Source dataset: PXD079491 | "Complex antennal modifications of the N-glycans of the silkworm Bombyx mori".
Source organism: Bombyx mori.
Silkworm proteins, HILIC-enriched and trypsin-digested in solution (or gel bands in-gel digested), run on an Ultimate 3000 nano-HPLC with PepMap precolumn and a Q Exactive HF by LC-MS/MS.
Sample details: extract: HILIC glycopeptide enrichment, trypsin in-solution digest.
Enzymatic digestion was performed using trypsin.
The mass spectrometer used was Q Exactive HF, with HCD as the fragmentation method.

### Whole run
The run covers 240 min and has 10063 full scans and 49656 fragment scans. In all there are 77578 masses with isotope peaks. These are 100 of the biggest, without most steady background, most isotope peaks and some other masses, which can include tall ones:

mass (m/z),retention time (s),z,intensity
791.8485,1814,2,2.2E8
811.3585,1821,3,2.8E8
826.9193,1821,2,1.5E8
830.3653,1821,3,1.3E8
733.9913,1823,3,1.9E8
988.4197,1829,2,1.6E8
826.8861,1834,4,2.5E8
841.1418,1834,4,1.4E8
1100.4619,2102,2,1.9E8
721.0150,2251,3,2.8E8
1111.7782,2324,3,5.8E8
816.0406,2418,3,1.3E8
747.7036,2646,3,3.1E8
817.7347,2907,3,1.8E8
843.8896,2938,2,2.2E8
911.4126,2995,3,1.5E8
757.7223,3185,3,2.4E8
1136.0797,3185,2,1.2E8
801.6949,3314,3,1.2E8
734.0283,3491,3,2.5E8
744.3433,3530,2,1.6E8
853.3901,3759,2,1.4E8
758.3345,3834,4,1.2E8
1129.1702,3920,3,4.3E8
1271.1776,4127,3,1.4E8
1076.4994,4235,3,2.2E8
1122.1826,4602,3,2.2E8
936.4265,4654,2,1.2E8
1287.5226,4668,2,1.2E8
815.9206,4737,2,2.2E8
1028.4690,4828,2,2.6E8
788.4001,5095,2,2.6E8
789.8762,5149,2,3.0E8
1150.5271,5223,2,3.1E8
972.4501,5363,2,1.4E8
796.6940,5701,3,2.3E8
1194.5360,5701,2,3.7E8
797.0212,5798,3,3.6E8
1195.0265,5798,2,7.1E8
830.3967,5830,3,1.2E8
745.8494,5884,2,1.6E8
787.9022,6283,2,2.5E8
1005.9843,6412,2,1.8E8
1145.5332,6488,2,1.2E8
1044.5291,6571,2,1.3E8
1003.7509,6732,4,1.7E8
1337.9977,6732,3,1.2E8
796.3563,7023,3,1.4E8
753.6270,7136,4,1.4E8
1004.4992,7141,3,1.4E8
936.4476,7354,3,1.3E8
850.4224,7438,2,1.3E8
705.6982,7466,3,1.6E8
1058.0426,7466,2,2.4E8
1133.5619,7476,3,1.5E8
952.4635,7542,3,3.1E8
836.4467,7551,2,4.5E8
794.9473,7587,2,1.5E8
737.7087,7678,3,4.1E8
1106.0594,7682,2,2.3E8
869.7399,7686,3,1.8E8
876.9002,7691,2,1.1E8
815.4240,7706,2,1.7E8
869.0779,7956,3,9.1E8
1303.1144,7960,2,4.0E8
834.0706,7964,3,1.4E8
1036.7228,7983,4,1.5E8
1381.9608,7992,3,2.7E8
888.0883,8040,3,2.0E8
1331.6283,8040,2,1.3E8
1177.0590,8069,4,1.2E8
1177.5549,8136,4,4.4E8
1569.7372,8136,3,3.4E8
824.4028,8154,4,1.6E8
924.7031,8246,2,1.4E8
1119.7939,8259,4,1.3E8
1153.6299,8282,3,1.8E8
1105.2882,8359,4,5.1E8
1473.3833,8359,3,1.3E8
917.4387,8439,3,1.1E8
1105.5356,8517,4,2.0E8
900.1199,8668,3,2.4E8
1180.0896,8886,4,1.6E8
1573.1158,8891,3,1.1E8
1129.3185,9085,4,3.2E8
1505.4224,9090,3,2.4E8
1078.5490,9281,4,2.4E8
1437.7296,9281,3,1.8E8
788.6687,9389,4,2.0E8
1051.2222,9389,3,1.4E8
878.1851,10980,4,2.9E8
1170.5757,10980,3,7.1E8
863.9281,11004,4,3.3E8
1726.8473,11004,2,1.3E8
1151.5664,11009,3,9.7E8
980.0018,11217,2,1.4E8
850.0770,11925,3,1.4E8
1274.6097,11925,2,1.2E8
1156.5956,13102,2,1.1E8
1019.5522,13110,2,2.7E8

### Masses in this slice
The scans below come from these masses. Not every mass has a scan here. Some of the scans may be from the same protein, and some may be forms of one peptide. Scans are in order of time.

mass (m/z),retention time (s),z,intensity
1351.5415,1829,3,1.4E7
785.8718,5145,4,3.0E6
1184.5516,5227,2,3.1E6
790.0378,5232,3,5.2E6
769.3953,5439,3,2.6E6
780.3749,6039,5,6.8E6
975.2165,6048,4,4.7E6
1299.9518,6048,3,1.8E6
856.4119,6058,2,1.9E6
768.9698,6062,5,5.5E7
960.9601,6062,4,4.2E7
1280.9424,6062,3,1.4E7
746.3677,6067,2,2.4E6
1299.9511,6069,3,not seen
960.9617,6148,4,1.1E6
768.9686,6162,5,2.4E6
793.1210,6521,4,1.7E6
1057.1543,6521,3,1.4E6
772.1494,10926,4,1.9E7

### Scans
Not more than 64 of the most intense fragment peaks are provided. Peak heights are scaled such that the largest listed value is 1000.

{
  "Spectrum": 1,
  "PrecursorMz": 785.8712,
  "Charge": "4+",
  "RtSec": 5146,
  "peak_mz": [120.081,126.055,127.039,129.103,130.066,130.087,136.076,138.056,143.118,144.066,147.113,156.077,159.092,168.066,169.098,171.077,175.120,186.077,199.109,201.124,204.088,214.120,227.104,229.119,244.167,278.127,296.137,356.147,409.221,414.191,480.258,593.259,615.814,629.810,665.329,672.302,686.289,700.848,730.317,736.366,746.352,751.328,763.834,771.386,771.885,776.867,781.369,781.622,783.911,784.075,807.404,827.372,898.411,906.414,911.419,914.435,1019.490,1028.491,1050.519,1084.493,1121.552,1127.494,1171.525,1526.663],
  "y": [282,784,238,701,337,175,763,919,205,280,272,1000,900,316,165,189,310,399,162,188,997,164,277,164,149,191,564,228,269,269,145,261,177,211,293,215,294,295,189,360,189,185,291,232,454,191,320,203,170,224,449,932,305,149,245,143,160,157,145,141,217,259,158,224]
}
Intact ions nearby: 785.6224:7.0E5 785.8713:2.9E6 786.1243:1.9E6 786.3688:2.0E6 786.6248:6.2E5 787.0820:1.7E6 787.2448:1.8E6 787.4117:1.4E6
Leading candidate: ASHLAQYHAAAHAAAAAPEESWAPHGHGWH picked at isotope +1 (confidence 99%)
From: Putative cuticle protein (BmorCPH30, C0H6I7)
Assigned peaks: y1 (156.08); y7 (827.37); immonium W (159.09); immonium Y (136.08); b3 (296.14); b16++ (771.89); b17++ (807.40); b15++ (736.37); prec-NH3++++ (781.37); y8 (898.41); b14++ (700.85); b13++ (665.33); y13++ (763.83); PE internal (227.10); b4 (409.22); y7++ (414.19); y5 (593.26); b7 (771.39); PEE internal (356.15); y13 (1526.66); b11 (1121.55); PHGHGW internal (672.30); b12++ (629.81); prec-NH3++++ iso1 (781.62); b3-H2O (278.13); y6 (730.32); AP internal (169.10); AAA internal (214.12); PE-CO internal (199.11); b21-H2O++ (1019.49); y10 (1171.53); b21++ (1028.49); b5 (480.26); b10 (1050.52); b27+++ (914.44); y9 (1084.49)

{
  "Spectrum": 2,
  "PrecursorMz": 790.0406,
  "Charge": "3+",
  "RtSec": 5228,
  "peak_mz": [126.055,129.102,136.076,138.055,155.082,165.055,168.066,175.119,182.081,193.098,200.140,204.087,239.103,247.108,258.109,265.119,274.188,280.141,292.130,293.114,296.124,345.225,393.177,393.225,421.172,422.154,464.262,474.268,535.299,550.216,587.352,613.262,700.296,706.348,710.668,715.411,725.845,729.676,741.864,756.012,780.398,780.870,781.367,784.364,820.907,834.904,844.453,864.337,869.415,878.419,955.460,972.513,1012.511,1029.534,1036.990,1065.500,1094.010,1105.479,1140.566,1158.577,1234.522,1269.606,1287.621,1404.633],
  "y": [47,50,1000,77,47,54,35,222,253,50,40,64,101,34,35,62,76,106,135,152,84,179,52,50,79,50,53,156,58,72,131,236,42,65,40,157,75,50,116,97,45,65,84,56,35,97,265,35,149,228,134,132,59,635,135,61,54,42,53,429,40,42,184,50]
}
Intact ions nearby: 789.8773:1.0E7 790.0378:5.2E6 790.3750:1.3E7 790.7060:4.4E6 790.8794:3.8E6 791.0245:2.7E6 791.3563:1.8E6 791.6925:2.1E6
Leading candidate: AAHLAAHAQASTSHGAWSPGYGGY (confidence 99%)
From: Putative cuticle protein (BmorCPH30, C0H6I7)
Assigned peaks: immonium Y (136.08); y1 (182.08); y6 (613.26); b18++ (878.42); b18-H2O++ (869.42); b21++ (1036.99); b20++ (955.46); b16++ (741.86); b3 (280.14); y2 (239.10); b17++ (834.90); y3 (296.12); b15++ (706.35); b22++ (1065.50); b6 (535.30); prec-NH3+++ (784.36); b23++ (1094.01); b5 (464.26); b4 (393.23); PG internal (155.08); y7 (700.30)

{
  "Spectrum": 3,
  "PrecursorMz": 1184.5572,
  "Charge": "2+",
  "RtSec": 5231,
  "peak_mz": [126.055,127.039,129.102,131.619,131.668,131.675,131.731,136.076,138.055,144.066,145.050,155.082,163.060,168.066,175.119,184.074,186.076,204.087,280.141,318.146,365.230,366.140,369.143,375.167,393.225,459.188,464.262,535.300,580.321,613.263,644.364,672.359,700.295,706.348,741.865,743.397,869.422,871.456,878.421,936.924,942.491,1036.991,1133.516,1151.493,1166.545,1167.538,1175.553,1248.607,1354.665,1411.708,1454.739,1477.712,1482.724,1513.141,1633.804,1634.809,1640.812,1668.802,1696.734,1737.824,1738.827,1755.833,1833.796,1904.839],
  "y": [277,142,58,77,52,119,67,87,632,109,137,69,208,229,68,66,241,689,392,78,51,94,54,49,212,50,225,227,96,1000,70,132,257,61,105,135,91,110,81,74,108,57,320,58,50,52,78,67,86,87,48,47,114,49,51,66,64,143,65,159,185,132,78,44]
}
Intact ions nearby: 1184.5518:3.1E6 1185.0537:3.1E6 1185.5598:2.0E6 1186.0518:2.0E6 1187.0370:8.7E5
Same neutral mass as scan 2, in a different charge state and at about the same time. Recurring here: scan 2's b5, b6, b15++, b16++, b18++, b21++, y6 and y7.
Leading candidate: AAHLAAHAQASTSHGAWSPGYGGY (confidence 99%)
From: Putative cuticle protein (BmorCPH30, C0H6I7)
Assigned peaks: y6 (613.26); b3 (280.14); y7 (700.30); b6 (535.30); b5 (464.26); b4 (393.23); b18-H2O iso1 (1738.83); b18-H2O (1737.82); b17 (1668.80); b8 (743.40); b7 (672.36); b18 (1755.83); b16 (1482.72); b9 (871.46); b10 (942.49); b16++ (741.87); b18-H2O++ (869.42); immonium Y (136.08); b14 (1354.67); b18++ (878.42); PGY internal (318.15); prec-H2O++ (1175.55); y18 (1833.80); a7 (644.36); PG internal (155.08); y17 (1696.73); a17 (1640.81); b15++ (706.35); y11 (1151.49); b21++ (1036.99); a4 (365.23); y4 (459.19); PGYG internal (375.17); y19 (1904.84)

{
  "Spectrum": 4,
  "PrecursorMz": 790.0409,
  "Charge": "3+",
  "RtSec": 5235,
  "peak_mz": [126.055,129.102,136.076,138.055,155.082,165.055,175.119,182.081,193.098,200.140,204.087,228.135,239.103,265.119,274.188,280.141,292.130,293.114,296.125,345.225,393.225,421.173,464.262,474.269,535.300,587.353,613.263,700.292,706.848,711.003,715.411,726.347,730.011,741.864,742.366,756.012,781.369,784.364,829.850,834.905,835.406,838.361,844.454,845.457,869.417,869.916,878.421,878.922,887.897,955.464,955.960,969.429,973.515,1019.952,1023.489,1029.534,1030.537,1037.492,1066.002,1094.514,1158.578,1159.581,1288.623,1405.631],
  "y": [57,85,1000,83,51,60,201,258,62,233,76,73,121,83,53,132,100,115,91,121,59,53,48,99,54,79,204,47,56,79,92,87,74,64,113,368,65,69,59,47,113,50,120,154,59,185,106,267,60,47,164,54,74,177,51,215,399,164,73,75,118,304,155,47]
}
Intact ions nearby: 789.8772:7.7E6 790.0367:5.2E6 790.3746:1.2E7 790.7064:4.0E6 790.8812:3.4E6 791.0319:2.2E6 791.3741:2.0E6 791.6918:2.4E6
Same precursor as scan 2 and at about the same time. The peaks in common include scan 2's b17++, b18++, b20++, y1, y2, y3, y6 and y7.
Leading candidate: AAHLAAHAQASTSHGAWSPGYGGY (confidence 99%)
From: Putative cuticle protein (BmorCPH30, C0H6I7)
Assigned peaks: immonium Y (136.08); y1 (182.08); y6 (613.26); b3 (280.14); y2 (239.10); b16++ iso1 (742.37); b18++ (878.42); y3 (296.13); prec-NH3+++ (784.36); b16++ (741.86); b4 (393.23); b18-H2O++ (869.42); b6 (535.30); b5 (464.26); y7 (700.29); b17++ (834.91); b20++ (955.46)

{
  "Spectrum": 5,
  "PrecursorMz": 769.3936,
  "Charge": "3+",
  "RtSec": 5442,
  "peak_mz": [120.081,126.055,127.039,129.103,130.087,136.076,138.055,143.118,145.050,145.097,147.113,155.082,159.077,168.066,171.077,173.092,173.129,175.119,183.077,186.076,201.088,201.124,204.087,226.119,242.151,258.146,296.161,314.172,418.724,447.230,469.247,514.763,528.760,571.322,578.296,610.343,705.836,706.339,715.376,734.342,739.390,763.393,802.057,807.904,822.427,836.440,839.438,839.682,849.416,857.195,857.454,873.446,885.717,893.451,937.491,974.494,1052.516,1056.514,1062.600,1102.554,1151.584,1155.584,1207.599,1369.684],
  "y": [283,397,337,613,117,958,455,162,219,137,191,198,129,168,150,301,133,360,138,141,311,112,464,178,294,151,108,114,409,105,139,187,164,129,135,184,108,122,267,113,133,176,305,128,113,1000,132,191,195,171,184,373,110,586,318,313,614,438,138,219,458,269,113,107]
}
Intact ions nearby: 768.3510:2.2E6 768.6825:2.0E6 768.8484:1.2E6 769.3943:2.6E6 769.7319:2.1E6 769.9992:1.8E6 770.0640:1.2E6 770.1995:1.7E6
Leading candidate: IQLTHDGQYVVDTPEVQHAR (confidence 99%)
From: Putative cuticle protein (BmorCPH30, C0H6I7)
Assigned peaks: y7 (836.44); immonium Y (136.08); y9 (1052.52); b8 (893.45); y10 (1151.58); b9 (1056.51); y7++ (418.72); y1 (175.12); y8 (937.49); b2 (242.15); b10 (1155.58); y5 (610.34); prec-H2O+++ (763.39); b9++ (528.76); y8++ (469.25); b10++ (578.30); y6 (739.39); VVD internal (314.17); b12 (1369.68); b8++ (447.23)

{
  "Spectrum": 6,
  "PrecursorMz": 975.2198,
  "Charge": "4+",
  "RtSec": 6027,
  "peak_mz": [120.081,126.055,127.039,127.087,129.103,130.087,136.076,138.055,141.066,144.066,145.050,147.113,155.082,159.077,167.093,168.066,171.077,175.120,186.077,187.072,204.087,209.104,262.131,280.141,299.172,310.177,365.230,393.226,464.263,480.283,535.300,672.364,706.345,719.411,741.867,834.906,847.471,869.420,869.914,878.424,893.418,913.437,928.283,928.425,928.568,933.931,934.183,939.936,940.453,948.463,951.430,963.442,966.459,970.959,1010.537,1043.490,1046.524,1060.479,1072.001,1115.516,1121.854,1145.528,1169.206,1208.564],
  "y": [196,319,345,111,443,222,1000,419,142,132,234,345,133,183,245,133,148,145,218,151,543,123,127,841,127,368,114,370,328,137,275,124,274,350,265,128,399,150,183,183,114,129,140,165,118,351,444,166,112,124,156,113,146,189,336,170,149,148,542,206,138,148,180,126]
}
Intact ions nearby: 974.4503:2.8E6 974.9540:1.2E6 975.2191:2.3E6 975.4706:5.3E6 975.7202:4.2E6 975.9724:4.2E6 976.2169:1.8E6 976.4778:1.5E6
Leading candidate: AAHLAAHAQASTSHGAWSPGYGGYASDAH(cam)YGAPAAGLYK (confidence 30%) or AAHLAAHAQASTSHGAWSPGYGGYASD(cam)AHYGAPAAGLYK (confidence 5%) or anything else (confidence 65%)
Positional isomers that this scan does not fully resolve.
From: Putative cuticle protein (BmorCPH30, C0H6I7), if the peptide is right
Assigned peaks for the leading candidate: immonium Y (136.08); b3 (280.14); y21++ (1072.00); y1-H2O (129.10); y9 (847.47); b4 (393.23); y2 (310.18); y7 (719.41); y1 (147.11); y10 (1010.54); b5 (464.26); b6 (535.30); b15++ (706.35); b16++ (741.87); y1-NH3 (130.09); y22++ (1115.52); prec-NH3++++ (970.96); AS internal (159.08); b18-NH3++ (869.91); b18++ (878.42); y35+++ (1169.21); DA internal (187.07); b18-H2O++ (869.42); y34+++ (1145.53); b32+++ (1060.48); AS-H2O internal (141.07); y33+++ (1121.85); y4 (480.28); PG internal (155.08); y18++ (913.44); b17++ (834.91); b3-H2O (262.13); y23++ (1208.56); b7 (672.36); AH internal (209.10); a4 (365.23); b29+++ (963.44); PG-CO internal (127.09)

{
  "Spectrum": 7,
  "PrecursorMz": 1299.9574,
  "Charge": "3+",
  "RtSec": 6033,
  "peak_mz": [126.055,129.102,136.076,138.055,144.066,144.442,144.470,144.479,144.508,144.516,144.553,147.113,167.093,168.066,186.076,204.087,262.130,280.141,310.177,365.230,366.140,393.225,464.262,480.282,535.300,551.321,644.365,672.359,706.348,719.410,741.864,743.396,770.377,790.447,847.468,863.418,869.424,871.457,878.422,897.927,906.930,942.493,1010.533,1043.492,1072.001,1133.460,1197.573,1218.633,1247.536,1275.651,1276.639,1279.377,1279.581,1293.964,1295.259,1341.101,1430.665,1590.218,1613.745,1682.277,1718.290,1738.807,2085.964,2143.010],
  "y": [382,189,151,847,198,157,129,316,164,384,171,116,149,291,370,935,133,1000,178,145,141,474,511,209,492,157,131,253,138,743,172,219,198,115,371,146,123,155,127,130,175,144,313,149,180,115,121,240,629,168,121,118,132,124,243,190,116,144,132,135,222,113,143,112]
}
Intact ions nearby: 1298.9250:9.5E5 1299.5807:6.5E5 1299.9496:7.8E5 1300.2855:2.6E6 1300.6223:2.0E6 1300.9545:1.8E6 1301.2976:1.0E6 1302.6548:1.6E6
Relative to scan 4, the neutral mass is about 1529.75 Da heavier. Recurring here: scan 4's b3, b4, b5 and b6.
Leading candidate: AAHLAAHAQASTSH(cam)GAWSPGYGGYASDAHYGAPAAGLYK (confidence 60%) or AAHLAAHAQASTSHGAWSPGYGGYASDAH(cam)YGAPAAGLYK (confidence 10%) or anything else (confidence 30%)
Positional isomers that this scan does not fully resolve.
From: Putative cuticle protein (BmorCPH30, C0H6I7), if the peptide is right
Assigned peaks for the leading candidate: b3 (280.14); y7 (719.41); b5 (464.26); b6 (535.30); b4 (393.23); y9 (847.47); y10 (1010.53); b7 (672.36); y12 (1218.63); b8 (743.40); y4 (480.28); b16++ (770.38); y1-H2O (129.10); y2 (310.18); b18++ (906.93); y5 (551.32); b9 (871.46); immonium Y (136.08); y21++ (1043.49); b17++ (863.42); a4 (365.23); b10 (942.49); b32++ (1590.22); y21 (2085.96); b14++ (706.35); y33++ (1682.28); b3-H2O (262.13); y32++ (1613.75); a7 (644.37); b18-H2O++ (897.93); y1 (147.11); y8 (790.45)

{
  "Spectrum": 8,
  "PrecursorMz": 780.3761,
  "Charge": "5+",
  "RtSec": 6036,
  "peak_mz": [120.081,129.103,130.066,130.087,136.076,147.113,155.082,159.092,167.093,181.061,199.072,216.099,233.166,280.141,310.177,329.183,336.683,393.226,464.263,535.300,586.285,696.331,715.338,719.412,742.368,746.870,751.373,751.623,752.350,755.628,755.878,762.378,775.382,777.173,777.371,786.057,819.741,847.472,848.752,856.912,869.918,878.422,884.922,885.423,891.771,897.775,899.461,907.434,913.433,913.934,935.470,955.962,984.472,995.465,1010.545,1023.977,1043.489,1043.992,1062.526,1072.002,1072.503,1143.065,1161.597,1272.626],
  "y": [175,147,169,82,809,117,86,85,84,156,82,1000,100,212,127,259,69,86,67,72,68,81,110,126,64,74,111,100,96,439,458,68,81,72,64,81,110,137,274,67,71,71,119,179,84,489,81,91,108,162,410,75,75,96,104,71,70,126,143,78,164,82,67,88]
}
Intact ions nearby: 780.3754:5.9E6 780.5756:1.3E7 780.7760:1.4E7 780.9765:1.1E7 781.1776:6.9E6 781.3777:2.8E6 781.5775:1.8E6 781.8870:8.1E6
Leading candidate: AAHLAAHAQASTSHGAWSPGYGGYASDAH(cam)YGAPAAGLYK (confidence 30%) or AAHLAAHAQASTSHGAWSPGYGGYASD(cam)AHYGAPAAGLYK (confidence 5%) or anything else (confidence 65%)
Positional isomers that this scan does not fully resolve.
From: Putative cuticle protein (BmorCPH30, C0H6I7), if the peptide is right
Assigned peaks for the leading candidate: immonium Y (136.08); b3 (280.14); y17++ iso1 (885.42); y21++ iso1 (1072.50); y18++ iso1 (913.93); y1-H2O (129.10); y9 (847.47); y2 (310.18); y7 (719.41); y17++ (884.92); y1 (147.11); y18++ (913.43); b4 (393.23); immonium W (159.09); y1-NH3 (130.09); y21++ (1072.00); b6 (535.30); b18++ (878.42); b7++ (336.68); b5 (464.26)

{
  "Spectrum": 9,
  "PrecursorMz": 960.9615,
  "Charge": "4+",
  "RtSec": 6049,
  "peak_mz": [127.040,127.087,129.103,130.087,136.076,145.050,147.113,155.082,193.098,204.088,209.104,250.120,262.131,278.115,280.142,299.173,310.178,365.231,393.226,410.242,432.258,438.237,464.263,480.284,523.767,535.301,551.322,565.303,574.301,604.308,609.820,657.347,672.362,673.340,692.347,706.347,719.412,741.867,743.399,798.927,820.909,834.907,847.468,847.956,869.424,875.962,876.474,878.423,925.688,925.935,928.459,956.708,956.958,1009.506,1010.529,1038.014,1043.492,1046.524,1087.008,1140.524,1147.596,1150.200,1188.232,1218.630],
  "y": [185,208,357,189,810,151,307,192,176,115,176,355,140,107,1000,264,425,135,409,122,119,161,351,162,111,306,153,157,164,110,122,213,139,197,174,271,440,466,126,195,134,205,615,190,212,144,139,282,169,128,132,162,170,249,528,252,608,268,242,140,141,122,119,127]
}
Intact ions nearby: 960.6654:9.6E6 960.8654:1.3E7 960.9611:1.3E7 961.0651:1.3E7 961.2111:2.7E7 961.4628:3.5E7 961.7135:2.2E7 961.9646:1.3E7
Relative to scan 4, the neutral mass is about 1472.72 Da heavier. Recurring here: that scan's b3, b4, b5, b6, b16++, b17++ and b18++.
Leading candidate: AAHLAAHAQASTSHGAWSPGYGGYASDAHYGAPAAGLYK (confidence 99%)
From: Putative cuticle protein (BmorCPH30, C0H6I7)
Assigned peaks: b3 (280.14); immonium Y (136.08); y9 (847.47); y21++ (1043.49); y10 (1010.53); b16++ (741.87); y7 (719.41); y2 (310.18); b4 (393.23); y1-H2O (129.10); b5 (464.26); y1 (147.11); b6 (535.30); b18++ (878.42); b15++ (706.35); y22++ (1087.01); b18-H2O++ (869.42); PG-CO internal (127.09); b17++ (834.91); PG internal (155.08); y1-NH3 (130.09); AH internal (209.10); prec-NH3++++ iso1 (956.96); y11++ (574.30); prec-NH3++++ (956.71); y4 (480.28); y5 (551.32); y11 (1147.60); b3-H2O (262.13); b7 (672.36); a4 (365.23); y12 (1218.63); b8 (743.40); y12++ (609.82); PAAGL internal (410.24); y35+++ (1150.20); GYG internal (278.12)

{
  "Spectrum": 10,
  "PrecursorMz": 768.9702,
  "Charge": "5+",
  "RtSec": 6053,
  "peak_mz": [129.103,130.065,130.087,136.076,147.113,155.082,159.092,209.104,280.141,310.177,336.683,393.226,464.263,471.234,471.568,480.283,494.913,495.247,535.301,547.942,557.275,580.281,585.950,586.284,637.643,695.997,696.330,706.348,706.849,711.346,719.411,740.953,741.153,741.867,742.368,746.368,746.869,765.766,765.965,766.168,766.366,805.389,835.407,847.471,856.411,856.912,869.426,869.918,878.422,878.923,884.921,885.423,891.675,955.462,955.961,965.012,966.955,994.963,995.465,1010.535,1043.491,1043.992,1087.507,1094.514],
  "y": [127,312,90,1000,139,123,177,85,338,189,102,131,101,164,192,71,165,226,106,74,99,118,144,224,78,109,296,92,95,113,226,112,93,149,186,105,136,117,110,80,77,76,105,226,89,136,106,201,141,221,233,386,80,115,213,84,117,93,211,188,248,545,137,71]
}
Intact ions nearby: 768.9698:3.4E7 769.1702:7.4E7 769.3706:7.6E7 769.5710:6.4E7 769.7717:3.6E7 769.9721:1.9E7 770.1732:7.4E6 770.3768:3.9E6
Same neutral mass as scan 9, in a different charge state and at about the same time. Shared peaks include scan 9's b18++, y1, y2, y4, y7, y9, y10 and y21++.
Leading candidate: AAHLAAHAQASTSHGAWSPGYGGYASDAHYGAPAAGLYK (confidence 99%)
From: Putative cuticle protein (BmorCPH30, C0H6I7)
Assigned peaks: immonium Y (136.08); y21++ iso1 (1043.99); y18++ iso1 (885.42); b3 (280.14); y21++ (1043.49); y18++ (884.92); y7 (719.41); b16+++ iso1 (495.25); y9 (847.47); b18+++ iso1 (586.28); b18++ iso1 (878.92); b20++ iso1 (955.96); y20++ iso1 (995.47); b15+++ iso1 (471.57); y2 (310.18); y10 (1010.54); b16++ iso1 (742.37); immonium W (159.09); b16+++ (494.91); b15+++ (471.23); b16++ (741.87); b18+++ (585.95); b18++ (878.42); y1 (147.11); y15++ iso1 (746.87); y17++ iso1 (856.91); b4 (393.23); y1-H2O (129.10); PG internal (155.08); b20++ (955.46); y21+++ (696.00); b6 (535.30); y15++ (746.37); b7++ (336.68); b5 (464.26); b12-NH3++ (557.28); b15++ iso1 (706.85); y20++ (994.96); b15++ (706.35); y1-NH3 (130.09); y17++ (856.41); AH internal (209.10); y4 (480.28)

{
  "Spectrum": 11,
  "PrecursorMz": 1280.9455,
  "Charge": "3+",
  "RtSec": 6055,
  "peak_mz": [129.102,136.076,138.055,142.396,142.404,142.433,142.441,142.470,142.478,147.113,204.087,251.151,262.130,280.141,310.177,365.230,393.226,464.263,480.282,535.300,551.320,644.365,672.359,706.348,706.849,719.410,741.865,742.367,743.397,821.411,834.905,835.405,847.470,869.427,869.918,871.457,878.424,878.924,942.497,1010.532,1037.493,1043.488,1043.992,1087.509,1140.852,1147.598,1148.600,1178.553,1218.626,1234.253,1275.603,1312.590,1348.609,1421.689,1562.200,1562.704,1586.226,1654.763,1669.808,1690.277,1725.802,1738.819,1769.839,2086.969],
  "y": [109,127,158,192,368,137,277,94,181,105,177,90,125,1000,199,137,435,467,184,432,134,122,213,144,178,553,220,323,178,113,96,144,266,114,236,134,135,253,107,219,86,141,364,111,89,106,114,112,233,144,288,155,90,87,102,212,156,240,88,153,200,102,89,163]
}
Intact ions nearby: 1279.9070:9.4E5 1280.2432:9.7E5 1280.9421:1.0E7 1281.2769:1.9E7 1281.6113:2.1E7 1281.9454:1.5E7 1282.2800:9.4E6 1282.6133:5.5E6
The same neutral mass as scan 10, at another charge and at about the same time. Recurring here: that scan's b18++, y1, y2, y4, y7, y9, y10 and y21++.
Leading candidate: AAHLAAHAQASTSHGAWSPGYGGYASDAHYGAPAAGLYK (confidence 99%)
From: Putative cuticle protein (BmorCPH30, C0H6I7)
Assigned peaks: b3 (280.14); y7 (719.41); b5 (464.26); b4 (393.23); b6 (535.30); b16++ iso1 (742.37); y9 (847.47); b18++ iso1 (878.92); y12 (1218.63); b16++ (741.87); y10 (1010.53); b7 (672.36); y2 (310.18); y4 (480.28); b8 (743.40); b15++ iso1 (706.85); b15++ (706.35); b17++ iso1 (835.41); y21++ (1043.49); a4 (365.23); b18++ (878.42); b9 (871.46); y5 (551.32); immonium Y (136.08); b3-H2O (262.13); a7 (644.37); y11 iso1 (1148.60); y1-H2O (129.10); b10 (942.50); y11 (1147.60); y1 (147.11); b18-NH3 (1738.82); b17++ (834.91); HL internal (251.15)

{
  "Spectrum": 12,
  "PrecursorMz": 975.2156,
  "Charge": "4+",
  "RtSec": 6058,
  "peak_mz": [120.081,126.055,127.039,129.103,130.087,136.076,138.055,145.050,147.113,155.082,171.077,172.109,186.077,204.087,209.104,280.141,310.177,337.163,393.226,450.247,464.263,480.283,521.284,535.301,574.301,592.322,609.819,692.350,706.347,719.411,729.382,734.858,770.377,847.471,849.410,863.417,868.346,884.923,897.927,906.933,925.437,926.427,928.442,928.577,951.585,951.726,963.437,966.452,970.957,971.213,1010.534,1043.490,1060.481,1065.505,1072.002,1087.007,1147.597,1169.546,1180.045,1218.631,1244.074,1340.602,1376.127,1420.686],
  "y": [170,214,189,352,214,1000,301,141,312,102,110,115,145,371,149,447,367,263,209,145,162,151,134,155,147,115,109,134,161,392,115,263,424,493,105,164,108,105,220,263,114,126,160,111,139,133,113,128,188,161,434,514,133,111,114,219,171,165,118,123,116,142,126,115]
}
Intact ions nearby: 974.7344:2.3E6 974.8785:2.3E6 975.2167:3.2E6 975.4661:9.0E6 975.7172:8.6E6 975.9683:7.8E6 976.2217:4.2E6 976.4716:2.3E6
Leading candidate: AAHLAAH(cam)AQASTSHGAWSPGYGGYASDAHYGAPAAGLYK (confidence 35%) or AAH(cam)LAAHAQASTSHGAWSPGYGGYASDAHYGAPAAGLYK (confidence 15%) or (cam)-AAHLAAHAQASTSHGAWSPGYGGYASDAHYGAPAAGLYK (confidence 5%) or anything else (confidence 45%)
Positional isomers that this scan does not fully resolve.
From: Putative cuticle protein (BmorCPH30, C0H6I7), if the peptide is right
Assigned peaks for the leading candidate: immonium Y (136.08); y21++ (1043.49); y9 (847.47); b3 (280.14); y10 (1010.53); b16++ (770.38); y7 (719.41); y2 (310.18); y1-H2O (129.10); y1 (147.11); AAH(cam) internal (337.16); b15++ (734.86); b18++ (906.93); b18-H2O++ (897.93); y22++ (1087.01); y1-NH3 (130.09); b4 (393.23); prec-NH3++++ (970.96); y11 (1147.60); b17++ (863.42); b5 (464.26); b14++ (706.35); prec-NH3++++ iso1 (971.21); b6 (535.30); y4 (480.28); AH internal (209.10); y11++ (574.30); LAAH(cam) internal (450.25); b27++ (1340.60); b32+++ (1060.48); y19++ (966.45); b28++ (1376.13); y12 (1218.63); y23++ (1180.05); y25++ (1244.07); b7 (729.38); y14 (1420.69); b29+++ (963.44); b21++ (1065.51); y12++ (609.82); y18++ (884.92); PG internal (155.08)

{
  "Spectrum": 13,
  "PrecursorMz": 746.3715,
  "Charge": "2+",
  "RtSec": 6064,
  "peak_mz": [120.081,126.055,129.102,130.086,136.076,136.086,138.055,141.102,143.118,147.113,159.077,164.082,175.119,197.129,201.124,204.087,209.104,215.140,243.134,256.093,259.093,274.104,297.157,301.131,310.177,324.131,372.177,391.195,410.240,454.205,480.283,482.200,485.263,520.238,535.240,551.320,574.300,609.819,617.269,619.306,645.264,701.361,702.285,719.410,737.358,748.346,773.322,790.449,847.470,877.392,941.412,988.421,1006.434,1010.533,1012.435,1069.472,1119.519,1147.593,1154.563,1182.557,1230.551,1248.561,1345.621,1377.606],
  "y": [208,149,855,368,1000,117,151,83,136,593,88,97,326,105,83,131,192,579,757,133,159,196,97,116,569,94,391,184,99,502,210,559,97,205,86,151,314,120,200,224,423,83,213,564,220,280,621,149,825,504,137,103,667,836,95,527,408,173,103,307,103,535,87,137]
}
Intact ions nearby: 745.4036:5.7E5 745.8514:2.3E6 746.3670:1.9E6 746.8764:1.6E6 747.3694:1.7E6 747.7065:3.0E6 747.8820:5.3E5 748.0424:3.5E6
Relative to scan 10, the neutral mass is about 2349.09 Da lighter. Shared peaks include that scan's y1, y2, y4, y7, y9 and y10.
Leading candidate: ASDAHYGAPAAGLYK (confidence 99%)
From: Putative cuticle protein (BmorCPH30, C0H6I7)
Assigned peaks: immonium Y (136.08); y1-H2O (129.10); y10 (1010.53); y9 (847.47); b8 (773.32); y1 (147.11); y2 (310.18); y7 (719.41); b5 (482.20); b12 (1069.47); a5 (454.21); b6 (645.26); y1-NH3 (130.09); y11++ (574.30); b13 (1182.56); prec-H2O++ (737.36); b7 (702.29); y4 (480.28); a6 (617.27); b3 (274.10); AH internal (209.10); y11 (1147.59); y5 (551.32); y8 (790.45); b10 (941.41); b3-H2O (256.09); y12++ (609.82); HY internal (301.13); a13 (1154.56); PAAGL internal (410.24); GAPA internal (297.16); DAH internal (324.13); b2 (159.08); b14 (1345.62); b12++ (535.24)

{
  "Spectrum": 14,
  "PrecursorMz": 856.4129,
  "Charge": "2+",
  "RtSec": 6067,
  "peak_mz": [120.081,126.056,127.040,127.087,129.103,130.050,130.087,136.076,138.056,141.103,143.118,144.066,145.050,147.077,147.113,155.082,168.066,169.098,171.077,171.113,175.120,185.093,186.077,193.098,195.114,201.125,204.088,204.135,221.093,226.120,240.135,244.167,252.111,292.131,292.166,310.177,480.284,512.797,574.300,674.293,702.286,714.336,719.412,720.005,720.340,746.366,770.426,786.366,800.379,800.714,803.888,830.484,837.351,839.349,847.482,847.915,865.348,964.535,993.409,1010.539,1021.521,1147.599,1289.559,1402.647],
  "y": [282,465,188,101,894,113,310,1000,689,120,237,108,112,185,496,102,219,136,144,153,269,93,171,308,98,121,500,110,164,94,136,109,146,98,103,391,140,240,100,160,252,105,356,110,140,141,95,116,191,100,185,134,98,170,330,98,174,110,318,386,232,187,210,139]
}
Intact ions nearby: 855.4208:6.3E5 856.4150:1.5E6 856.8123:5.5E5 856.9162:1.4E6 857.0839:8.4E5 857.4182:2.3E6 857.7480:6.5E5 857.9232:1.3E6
Compared with scan 13, the neutral mass is about 220.08 Da heavier. The peaks in common include scan 13's y1, y2, y4, y7, y10, y11 and y11++. Shifted by that mass: scan 13's b5 to 702.29 (b7 here), b6 to 865.35 (b8 here), b8 to 993.41 (b10 here), b12 to 1289.56 (b14 here), b13 to 1402.65 (b15 here).
Leading candidate: GYASDAHYGAPAAGLYK (confidence 99%)
From: Putative cuticle protein (BmorCPH30, C0H6I7)
Assigned peaks: immonium Y (136.08); y1-H2O (129.10); y1 (147.11); y2 (310.18); y10 (1010.54); y7 (719.41); b10 (993.41); y1-NH3 (130.09); a2 (193.10); b7 (702.29); b14 (1289.56); y11 (1147.60); b8 (865.35); b2 (221.09); a7 (674.29); y15++ (746.37); y4 (480.28); b15 (1402.65); APA internal (240.14); y2-H2O (292.17); y11++ (574.30); b3 (292.13); a8 (837.35); GAP internal (226.12)

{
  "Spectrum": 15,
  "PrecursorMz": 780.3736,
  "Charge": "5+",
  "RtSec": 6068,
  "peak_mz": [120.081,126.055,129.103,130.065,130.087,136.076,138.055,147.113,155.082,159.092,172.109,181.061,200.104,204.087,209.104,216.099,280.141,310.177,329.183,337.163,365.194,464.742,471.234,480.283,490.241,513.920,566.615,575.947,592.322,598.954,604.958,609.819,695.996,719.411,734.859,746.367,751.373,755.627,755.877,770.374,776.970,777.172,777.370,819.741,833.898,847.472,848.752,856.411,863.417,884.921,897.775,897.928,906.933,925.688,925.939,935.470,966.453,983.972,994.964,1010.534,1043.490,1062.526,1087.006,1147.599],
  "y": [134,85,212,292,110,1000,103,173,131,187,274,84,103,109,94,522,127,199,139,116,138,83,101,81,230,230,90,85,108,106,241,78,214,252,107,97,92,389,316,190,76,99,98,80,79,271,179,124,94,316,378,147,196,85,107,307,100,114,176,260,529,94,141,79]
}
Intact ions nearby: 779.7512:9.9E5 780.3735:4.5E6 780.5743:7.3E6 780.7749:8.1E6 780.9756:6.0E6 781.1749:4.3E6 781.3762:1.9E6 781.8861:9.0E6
Leading candidate: (cam)-AAHLAAHAQASTSHGAWSPGYGGYASDAHYGAPAAGLYK (confidence 30%) or AAH(cam)LAAHAQASTSHGAWSPGYGGYASDAHYGAPAAGLYK (confidence 20%) or anything else (confidence 50%)
Positional isomers that this scan does not fully resolve.
From: Putative cuticle protein (BmorCPH30, C0H6I7), if the peptide is right
Assigned peaks for the leading candidate: immonium Y (136.08); y21++ (1043.49); y18++ (884.92); a2 (172.11); y9 (847.47); y10 (1010.53); y7 (719.41); b18+++ (604.96); b16+++ (513.92); b15+++ (490.24); y21+++ (696.00); y1-H2O (129.10); y2 (310.18); b18++ (906.93); b16++ (770.37); immonium W (159.09); y20++ (994.96); y1 (147.11); b18-H2O++ (897.93); y22++ (1087.01); b7++ (365.19); PG internal (155.08); AAH internal (280.14); y17++ (856.41); b3 (337.16); b20++ (983.97); y1-NH3 (130.09); b6 (592.32); b15++ (734.86); b2 (200.10); b14+++ (471.23); y19++ (966.45); prec-NH3^5 iso1 (777.17); prec-NH3^5 iso2 (777.37); y15++ (746.37); AH internal (209.10); b17++ (863.42); b17+++ (575.95); b9++ (464.74); y4 (480.28); y11 (1147.60); y12++ (609.82); prec-NH3^5 (776.97)

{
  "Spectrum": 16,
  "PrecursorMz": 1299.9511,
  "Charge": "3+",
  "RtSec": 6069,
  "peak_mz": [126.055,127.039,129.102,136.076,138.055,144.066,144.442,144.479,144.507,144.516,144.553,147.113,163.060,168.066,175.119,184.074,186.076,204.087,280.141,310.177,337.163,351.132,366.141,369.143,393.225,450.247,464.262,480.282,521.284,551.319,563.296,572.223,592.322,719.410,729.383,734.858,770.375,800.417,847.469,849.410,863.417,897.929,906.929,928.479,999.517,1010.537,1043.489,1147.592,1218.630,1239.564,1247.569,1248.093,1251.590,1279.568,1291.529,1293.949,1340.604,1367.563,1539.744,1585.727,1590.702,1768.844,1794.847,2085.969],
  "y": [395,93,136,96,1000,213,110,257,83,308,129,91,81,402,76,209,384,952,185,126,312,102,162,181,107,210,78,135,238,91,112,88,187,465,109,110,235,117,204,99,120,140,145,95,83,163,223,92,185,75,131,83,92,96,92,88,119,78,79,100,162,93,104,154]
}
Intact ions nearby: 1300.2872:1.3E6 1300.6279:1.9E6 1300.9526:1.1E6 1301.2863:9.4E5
Leading candidate: AAH(cam)LAAHAQASTSHGAWSPGYGGYASDAHYGAPAAGLYK (confidence 40%) or (cam)-AAHLAAHAQASTSHGAWSPGYGGYASDAHYGAPAAGLYK (confidence 20%) or anything else (confidence 40%)
Positional isomers that this scan does not fully resolve.
From: Putative cuticle protein (BmorCPH30, C0H6I7), if the peptide is right
Assigned peaks for the leading candidate: y7 (719.41); b3 (337.16); b5 (521.28); b16++ (770.38); y21++ (1043.49); b4 (450.25); y9 (847.47); b6 (592.32); y12 (1218.63); AAH internal (280.14); y10 (1010.54); y21 (2085.97); b18++ (906.93); b18-H2O++ (897.93); y1-H2O (129.10); y4 (480.28); y2 (310.18); b17++ (863.42); b27++ (1340.60); b8 (800.42); b15++ (734.86); b7 (729.38); LAAH internal (393.23); immonium Y (136.08); b9 (928.48); y18 (1768.84); y11 (1147.59); y1 (147.11); y5 (551.32); prec-H2O+++ (1293.95); b10 (999.52); b16 (1539.74); b25++ (1239.56)

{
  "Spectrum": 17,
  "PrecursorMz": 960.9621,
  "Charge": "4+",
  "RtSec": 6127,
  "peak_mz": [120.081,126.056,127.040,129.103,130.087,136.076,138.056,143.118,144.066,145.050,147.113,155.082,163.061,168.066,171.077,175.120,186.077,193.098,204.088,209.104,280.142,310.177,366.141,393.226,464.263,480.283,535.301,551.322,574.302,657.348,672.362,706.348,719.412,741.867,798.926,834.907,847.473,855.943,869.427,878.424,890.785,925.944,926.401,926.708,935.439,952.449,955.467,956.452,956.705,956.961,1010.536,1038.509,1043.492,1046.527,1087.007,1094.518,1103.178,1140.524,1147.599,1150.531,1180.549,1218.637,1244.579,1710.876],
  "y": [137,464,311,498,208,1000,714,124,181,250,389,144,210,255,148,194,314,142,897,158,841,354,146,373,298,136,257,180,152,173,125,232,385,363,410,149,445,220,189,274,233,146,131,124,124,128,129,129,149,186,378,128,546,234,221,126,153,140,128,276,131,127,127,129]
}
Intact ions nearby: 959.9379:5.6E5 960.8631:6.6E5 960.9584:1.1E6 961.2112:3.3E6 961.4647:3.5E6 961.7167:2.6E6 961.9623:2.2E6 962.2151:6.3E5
Same precursor as scan 9. Shared peaks include scan 9's y7, y9, y10, y11, y11++, y12, y21++ and y22++.
Leading candidate: AAHLAAHAQASTSHGAWSPGYGGYASDAHYGAPAAGLYK (confidence 99%)
From: Putative cuticle protein (BmorCPH30, C0H6I7)
Assigned peaks: immonium Y (136.08); b3 (280.14); y21++ (1043.49); y1-H2O (129.10); y9 (847.47); y1 (147.11); y7 (719.41); y10 (1010.54); b4 (393.23); b16++ (741.87); y2 (310.18); b5 (464.26); b18++ (878.42); b6 (535.30); b15++ (706.35); y22++ (1087.01); y1-NH3 (130.09); prec-NH3++++ iso1 (956.96); y5 (551.32); AH internal (209.10); y11++ (574.30); b17++ (834.91); prec-NH3++++ (956.71); PG internal (155.08); y4 (480.28); b20++ (955.47); prec-H2O++++ (956.45); y11 (1147.60); y12 (1218.64); b7 (672.36)

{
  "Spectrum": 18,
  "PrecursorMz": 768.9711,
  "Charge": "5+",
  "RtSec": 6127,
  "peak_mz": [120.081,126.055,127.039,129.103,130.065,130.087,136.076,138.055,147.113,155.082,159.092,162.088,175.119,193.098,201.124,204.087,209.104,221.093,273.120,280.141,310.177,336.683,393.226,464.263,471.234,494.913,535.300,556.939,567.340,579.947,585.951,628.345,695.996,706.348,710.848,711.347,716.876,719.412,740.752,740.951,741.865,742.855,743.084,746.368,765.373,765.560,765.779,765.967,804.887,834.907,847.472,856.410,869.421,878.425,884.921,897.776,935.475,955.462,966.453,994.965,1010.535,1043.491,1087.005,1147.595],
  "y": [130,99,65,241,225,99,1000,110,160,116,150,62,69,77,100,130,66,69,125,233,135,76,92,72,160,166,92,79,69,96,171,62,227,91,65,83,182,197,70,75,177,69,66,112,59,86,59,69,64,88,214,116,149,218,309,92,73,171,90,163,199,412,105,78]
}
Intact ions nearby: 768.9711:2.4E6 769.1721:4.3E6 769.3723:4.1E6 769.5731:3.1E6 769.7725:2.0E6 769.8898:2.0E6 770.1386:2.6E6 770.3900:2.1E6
The same neutral mass as scan 17, in a different charge state and at about the same time. The peaks in common include that scan's y1, y2, y7, y9, y10, y11, y21++ and y22++.
Leading candidate: AAHLAAHAQASTSHGAWSPGYGGYASDAHYGAPAAGLYK (confidence 99%)
From: Putative cuticle protein (BmorCPH30, C0H6I7)
Assigned peaks: immonium Y (136.08); y21++ (1043.49); y18++ (884.92); y1-H2O (129.10); b3 (280.14); y21+++ (696.00); b18++ (878.43); y9 (847.47); y10 (1010.54); y7 (719.41); b16++ (741.87); b20++ (955.46); b18+++ (585.95); b16+++ (494.91); y20++ (994.97); y1 (147.11); b15+++ (471.23); immonium W (159.09); b18-H2O++ (869.42); y2 (310.18); y17++ (856.41); PG internal (155.08); y15++ (746.37); y22++ (1087.01); y1-NH3 (130.09); b4 (393.23); b6 (535.30); b15++ (706.35); y19++ (966.45); b17++ (834.91); prec-NH3^5 (765.56); y14++ iso1 (711.35); b17+++ (556.94); y11 (1147.60); GY-CO internal (193.10); b7++ (336.68); b5 (464.26); GY internal (221.09); AH internal (209.10); y14++ (710.85)

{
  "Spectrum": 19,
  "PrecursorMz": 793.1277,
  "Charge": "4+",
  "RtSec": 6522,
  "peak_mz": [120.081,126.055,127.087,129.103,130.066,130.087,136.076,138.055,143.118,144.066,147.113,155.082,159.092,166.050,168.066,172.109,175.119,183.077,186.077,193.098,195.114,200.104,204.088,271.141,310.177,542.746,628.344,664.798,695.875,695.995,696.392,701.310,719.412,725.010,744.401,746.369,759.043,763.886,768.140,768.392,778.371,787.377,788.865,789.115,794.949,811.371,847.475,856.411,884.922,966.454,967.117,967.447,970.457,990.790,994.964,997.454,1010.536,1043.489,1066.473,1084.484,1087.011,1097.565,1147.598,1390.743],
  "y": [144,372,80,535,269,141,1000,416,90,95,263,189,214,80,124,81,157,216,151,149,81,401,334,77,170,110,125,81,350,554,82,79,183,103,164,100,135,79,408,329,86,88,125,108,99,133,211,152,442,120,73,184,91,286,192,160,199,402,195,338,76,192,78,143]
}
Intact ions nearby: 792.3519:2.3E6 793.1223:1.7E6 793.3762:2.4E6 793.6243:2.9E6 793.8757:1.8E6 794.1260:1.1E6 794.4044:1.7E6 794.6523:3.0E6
Compared with scan 10, this peptide measures about 671.33 Da lighter. The peaks in common include scan 10's y9, y10, y15++, y17++, y18++, y20++, y21++ and y21+++. Shifted by that mass, divided by the ion's charge: that scan's b18++ to 542.75 (b11++ here).
Leading candidate: AQASTSHGAWSPGYGGYASDAHYGAPAAGLYK (confidence 99%)
From: Putative cuticle protein (BmorCPH30, C0H6I7)
Assigned peaks: immonium Y (136.08); y21+++ (696.00); y1-H2O (129.10); y18++ (884.92); y21++ (1043.49); b2 (200.10); b11 (1084.48); y30+++ (990.79); y1 (147.11); b2-NH3 (183.08); immonium W (159.09); y9 (847.48); y10 (1010.54); b11-H2O (1066.47); y20++ (994.96); PG internal (155.08); y29+++ iso1 (967.45); y7 (719.41); y2 (310.18); b10 (997.45); y17++ (856.41); y1-NH3 (130.09); b9 (811.37); prec-NH3++++ (788.87); y19++ (966.45); b11++ (542.75); prec-NH3++++ iso1 (789.12); y22+++ (725.01); y15++ (746.37); a2 (172.11); PG-CO internal (127.09); b14++ (701.31); y11 (1147.60); b3 (271.14); y22++ (1087.01); y29+++ (967.12)

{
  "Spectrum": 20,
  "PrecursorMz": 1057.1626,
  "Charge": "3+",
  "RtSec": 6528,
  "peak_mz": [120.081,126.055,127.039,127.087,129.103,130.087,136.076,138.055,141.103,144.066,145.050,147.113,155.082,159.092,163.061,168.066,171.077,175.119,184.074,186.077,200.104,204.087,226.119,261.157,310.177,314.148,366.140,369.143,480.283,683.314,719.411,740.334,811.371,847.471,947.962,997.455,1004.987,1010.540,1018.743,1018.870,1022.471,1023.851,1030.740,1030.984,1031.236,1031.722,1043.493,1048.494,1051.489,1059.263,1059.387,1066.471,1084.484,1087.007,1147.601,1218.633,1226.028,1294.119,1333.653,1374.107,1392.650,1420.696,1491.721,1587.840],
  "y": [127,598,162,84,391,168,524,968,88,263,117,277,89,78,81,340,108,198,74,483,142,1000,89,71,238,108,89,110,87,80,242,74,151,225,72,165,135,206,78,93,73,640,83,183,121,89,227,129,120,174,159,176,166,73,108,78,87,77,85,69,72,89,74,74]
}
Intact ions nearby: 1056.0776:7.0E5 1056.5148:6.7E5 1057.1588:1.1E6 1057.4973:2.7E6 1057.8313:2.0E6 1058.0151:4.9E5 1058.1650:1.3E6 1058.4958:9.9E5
Same neutral mass as scan 19, at another charge and at about the same time. Recurring here: scan 19's y1, y2, y7, y9, y10, y11, y21++ and y22++.
Leading candidate: AQASTSHGAWSPGYGGYASDAHYGAPAAGLYK (confidence 99%)
From: Putative cuticle protein (BmorCPH30, C0H6I7)
Assigned peaks: immonium Y (136.08); y1-H2O (129.10); y1 (147.11); y7 (719.41); y2 (310.18); y21++ (1043.49); y9 (847.47); y10 (1010.54); b11-H2O (1066.47); y1-NH3 (130.09); b11 (1084.48); b10 (997.46); b9 (811.37); b2 (200.10); prec-NH3+++ (1051.49); y11 (1147.60); GAP internal (226.12); y14 (1420.70); y4 (480.28); b25++ (1226.03); y13 (1333.65); b7 (683.31); immonium W (159.09); y12 (1218.63); b8 (740.33); y15 (1491.72); y22++ (1087.01); b29++ (1374.11)

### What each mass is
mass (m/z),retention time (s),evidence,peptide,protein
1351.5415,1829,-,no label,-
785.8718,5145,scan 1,ASHLAQYHAAAHAAAAAPEESWAPHGHGWH picked at isotope +1,BmorCPH30
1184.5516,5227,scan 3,AAHLAAHAQASTSHGAWSPGYGGY,BmorCPH30
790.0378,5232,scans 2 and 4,AAHLAAHAQASTSHGAWSPGYGGY,BmorCPH30
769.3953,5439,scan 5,IQLTHDGQYVVDTPEVQHAR,BmorCPH30
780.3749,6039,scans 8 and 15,AAHLAAHAQASTSHGAWSPGYGGYASDAH(cam)YGAPAAGLYK (only a guess),"BmorCPH30, if the peptide is right"
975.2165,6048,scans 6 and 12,AAHLAAH(cam)AQASTSHGAWSPGYGGYASDAHYGAPAAGLYK (only a guess),"BmorCPH30, if the peptide is right"
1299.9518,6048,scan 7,AAHLAAHAQASTSH(cam)GAWSPGYGGYASDAHYGAPAAGLYK (uncertain),"BmorCPH30, if the peptide is right"
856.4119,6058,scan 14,GYASDAHYGAPAAGLYK,BmorCPH30
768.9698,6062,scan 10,AAHLAAHAQASTSHGAWSPGYGGYASDAHYGAPAAGLYK,BmorCPH30
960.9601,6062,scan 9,AAHLAAHAQASTSHGAWSPGYGGYASDAHYGAPAAGLYK,BmorCPH30
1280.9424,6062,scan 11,AAHLAAHAQASTSHGAWSPGYGGYASDAHYGAPAAGLYK,BmorCPH30
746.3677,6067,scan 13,ASDAHYGAPAAGLYK,BmorCPH30
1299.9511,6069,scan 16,AAH(cam)LAAHAQASTSHGAWSPGYGGYASDAHYGAPAAGLYK (only a guess),"BmorCPH30, if the peptide is right"
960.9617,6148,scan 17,AAHLAAHAQASTSHGAWSPGYGGYASDAHYGAPAAGLYK,BmorCPH30
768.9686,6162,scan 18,AAHLAAHAQASTSHGAWSPGYGGYASDAHYGAPAAGLYK,BmorCPH30
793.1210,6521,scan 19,AQASTSHGAWSPGYGGYASDAHYGAPAAGLYK,BmorCPH30
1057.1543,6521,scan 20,AQASTSHGAWSPGYGGYASDAHYGAPAAGLYK,BmorCPH30
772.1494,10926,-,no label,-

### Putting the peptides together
- Scans 1, 2, 3, 4, 5, 9, 10, 11, 13, 14, 17, 18, 19 and 20: 7 peptides of Putative cuticle protein (BmorCPH30, C0H6I7). These scans cover residues 46-84 and 161-210 of its 210 residues. Scans 6, 7, 8, 12, 15 and 16 may belong here too.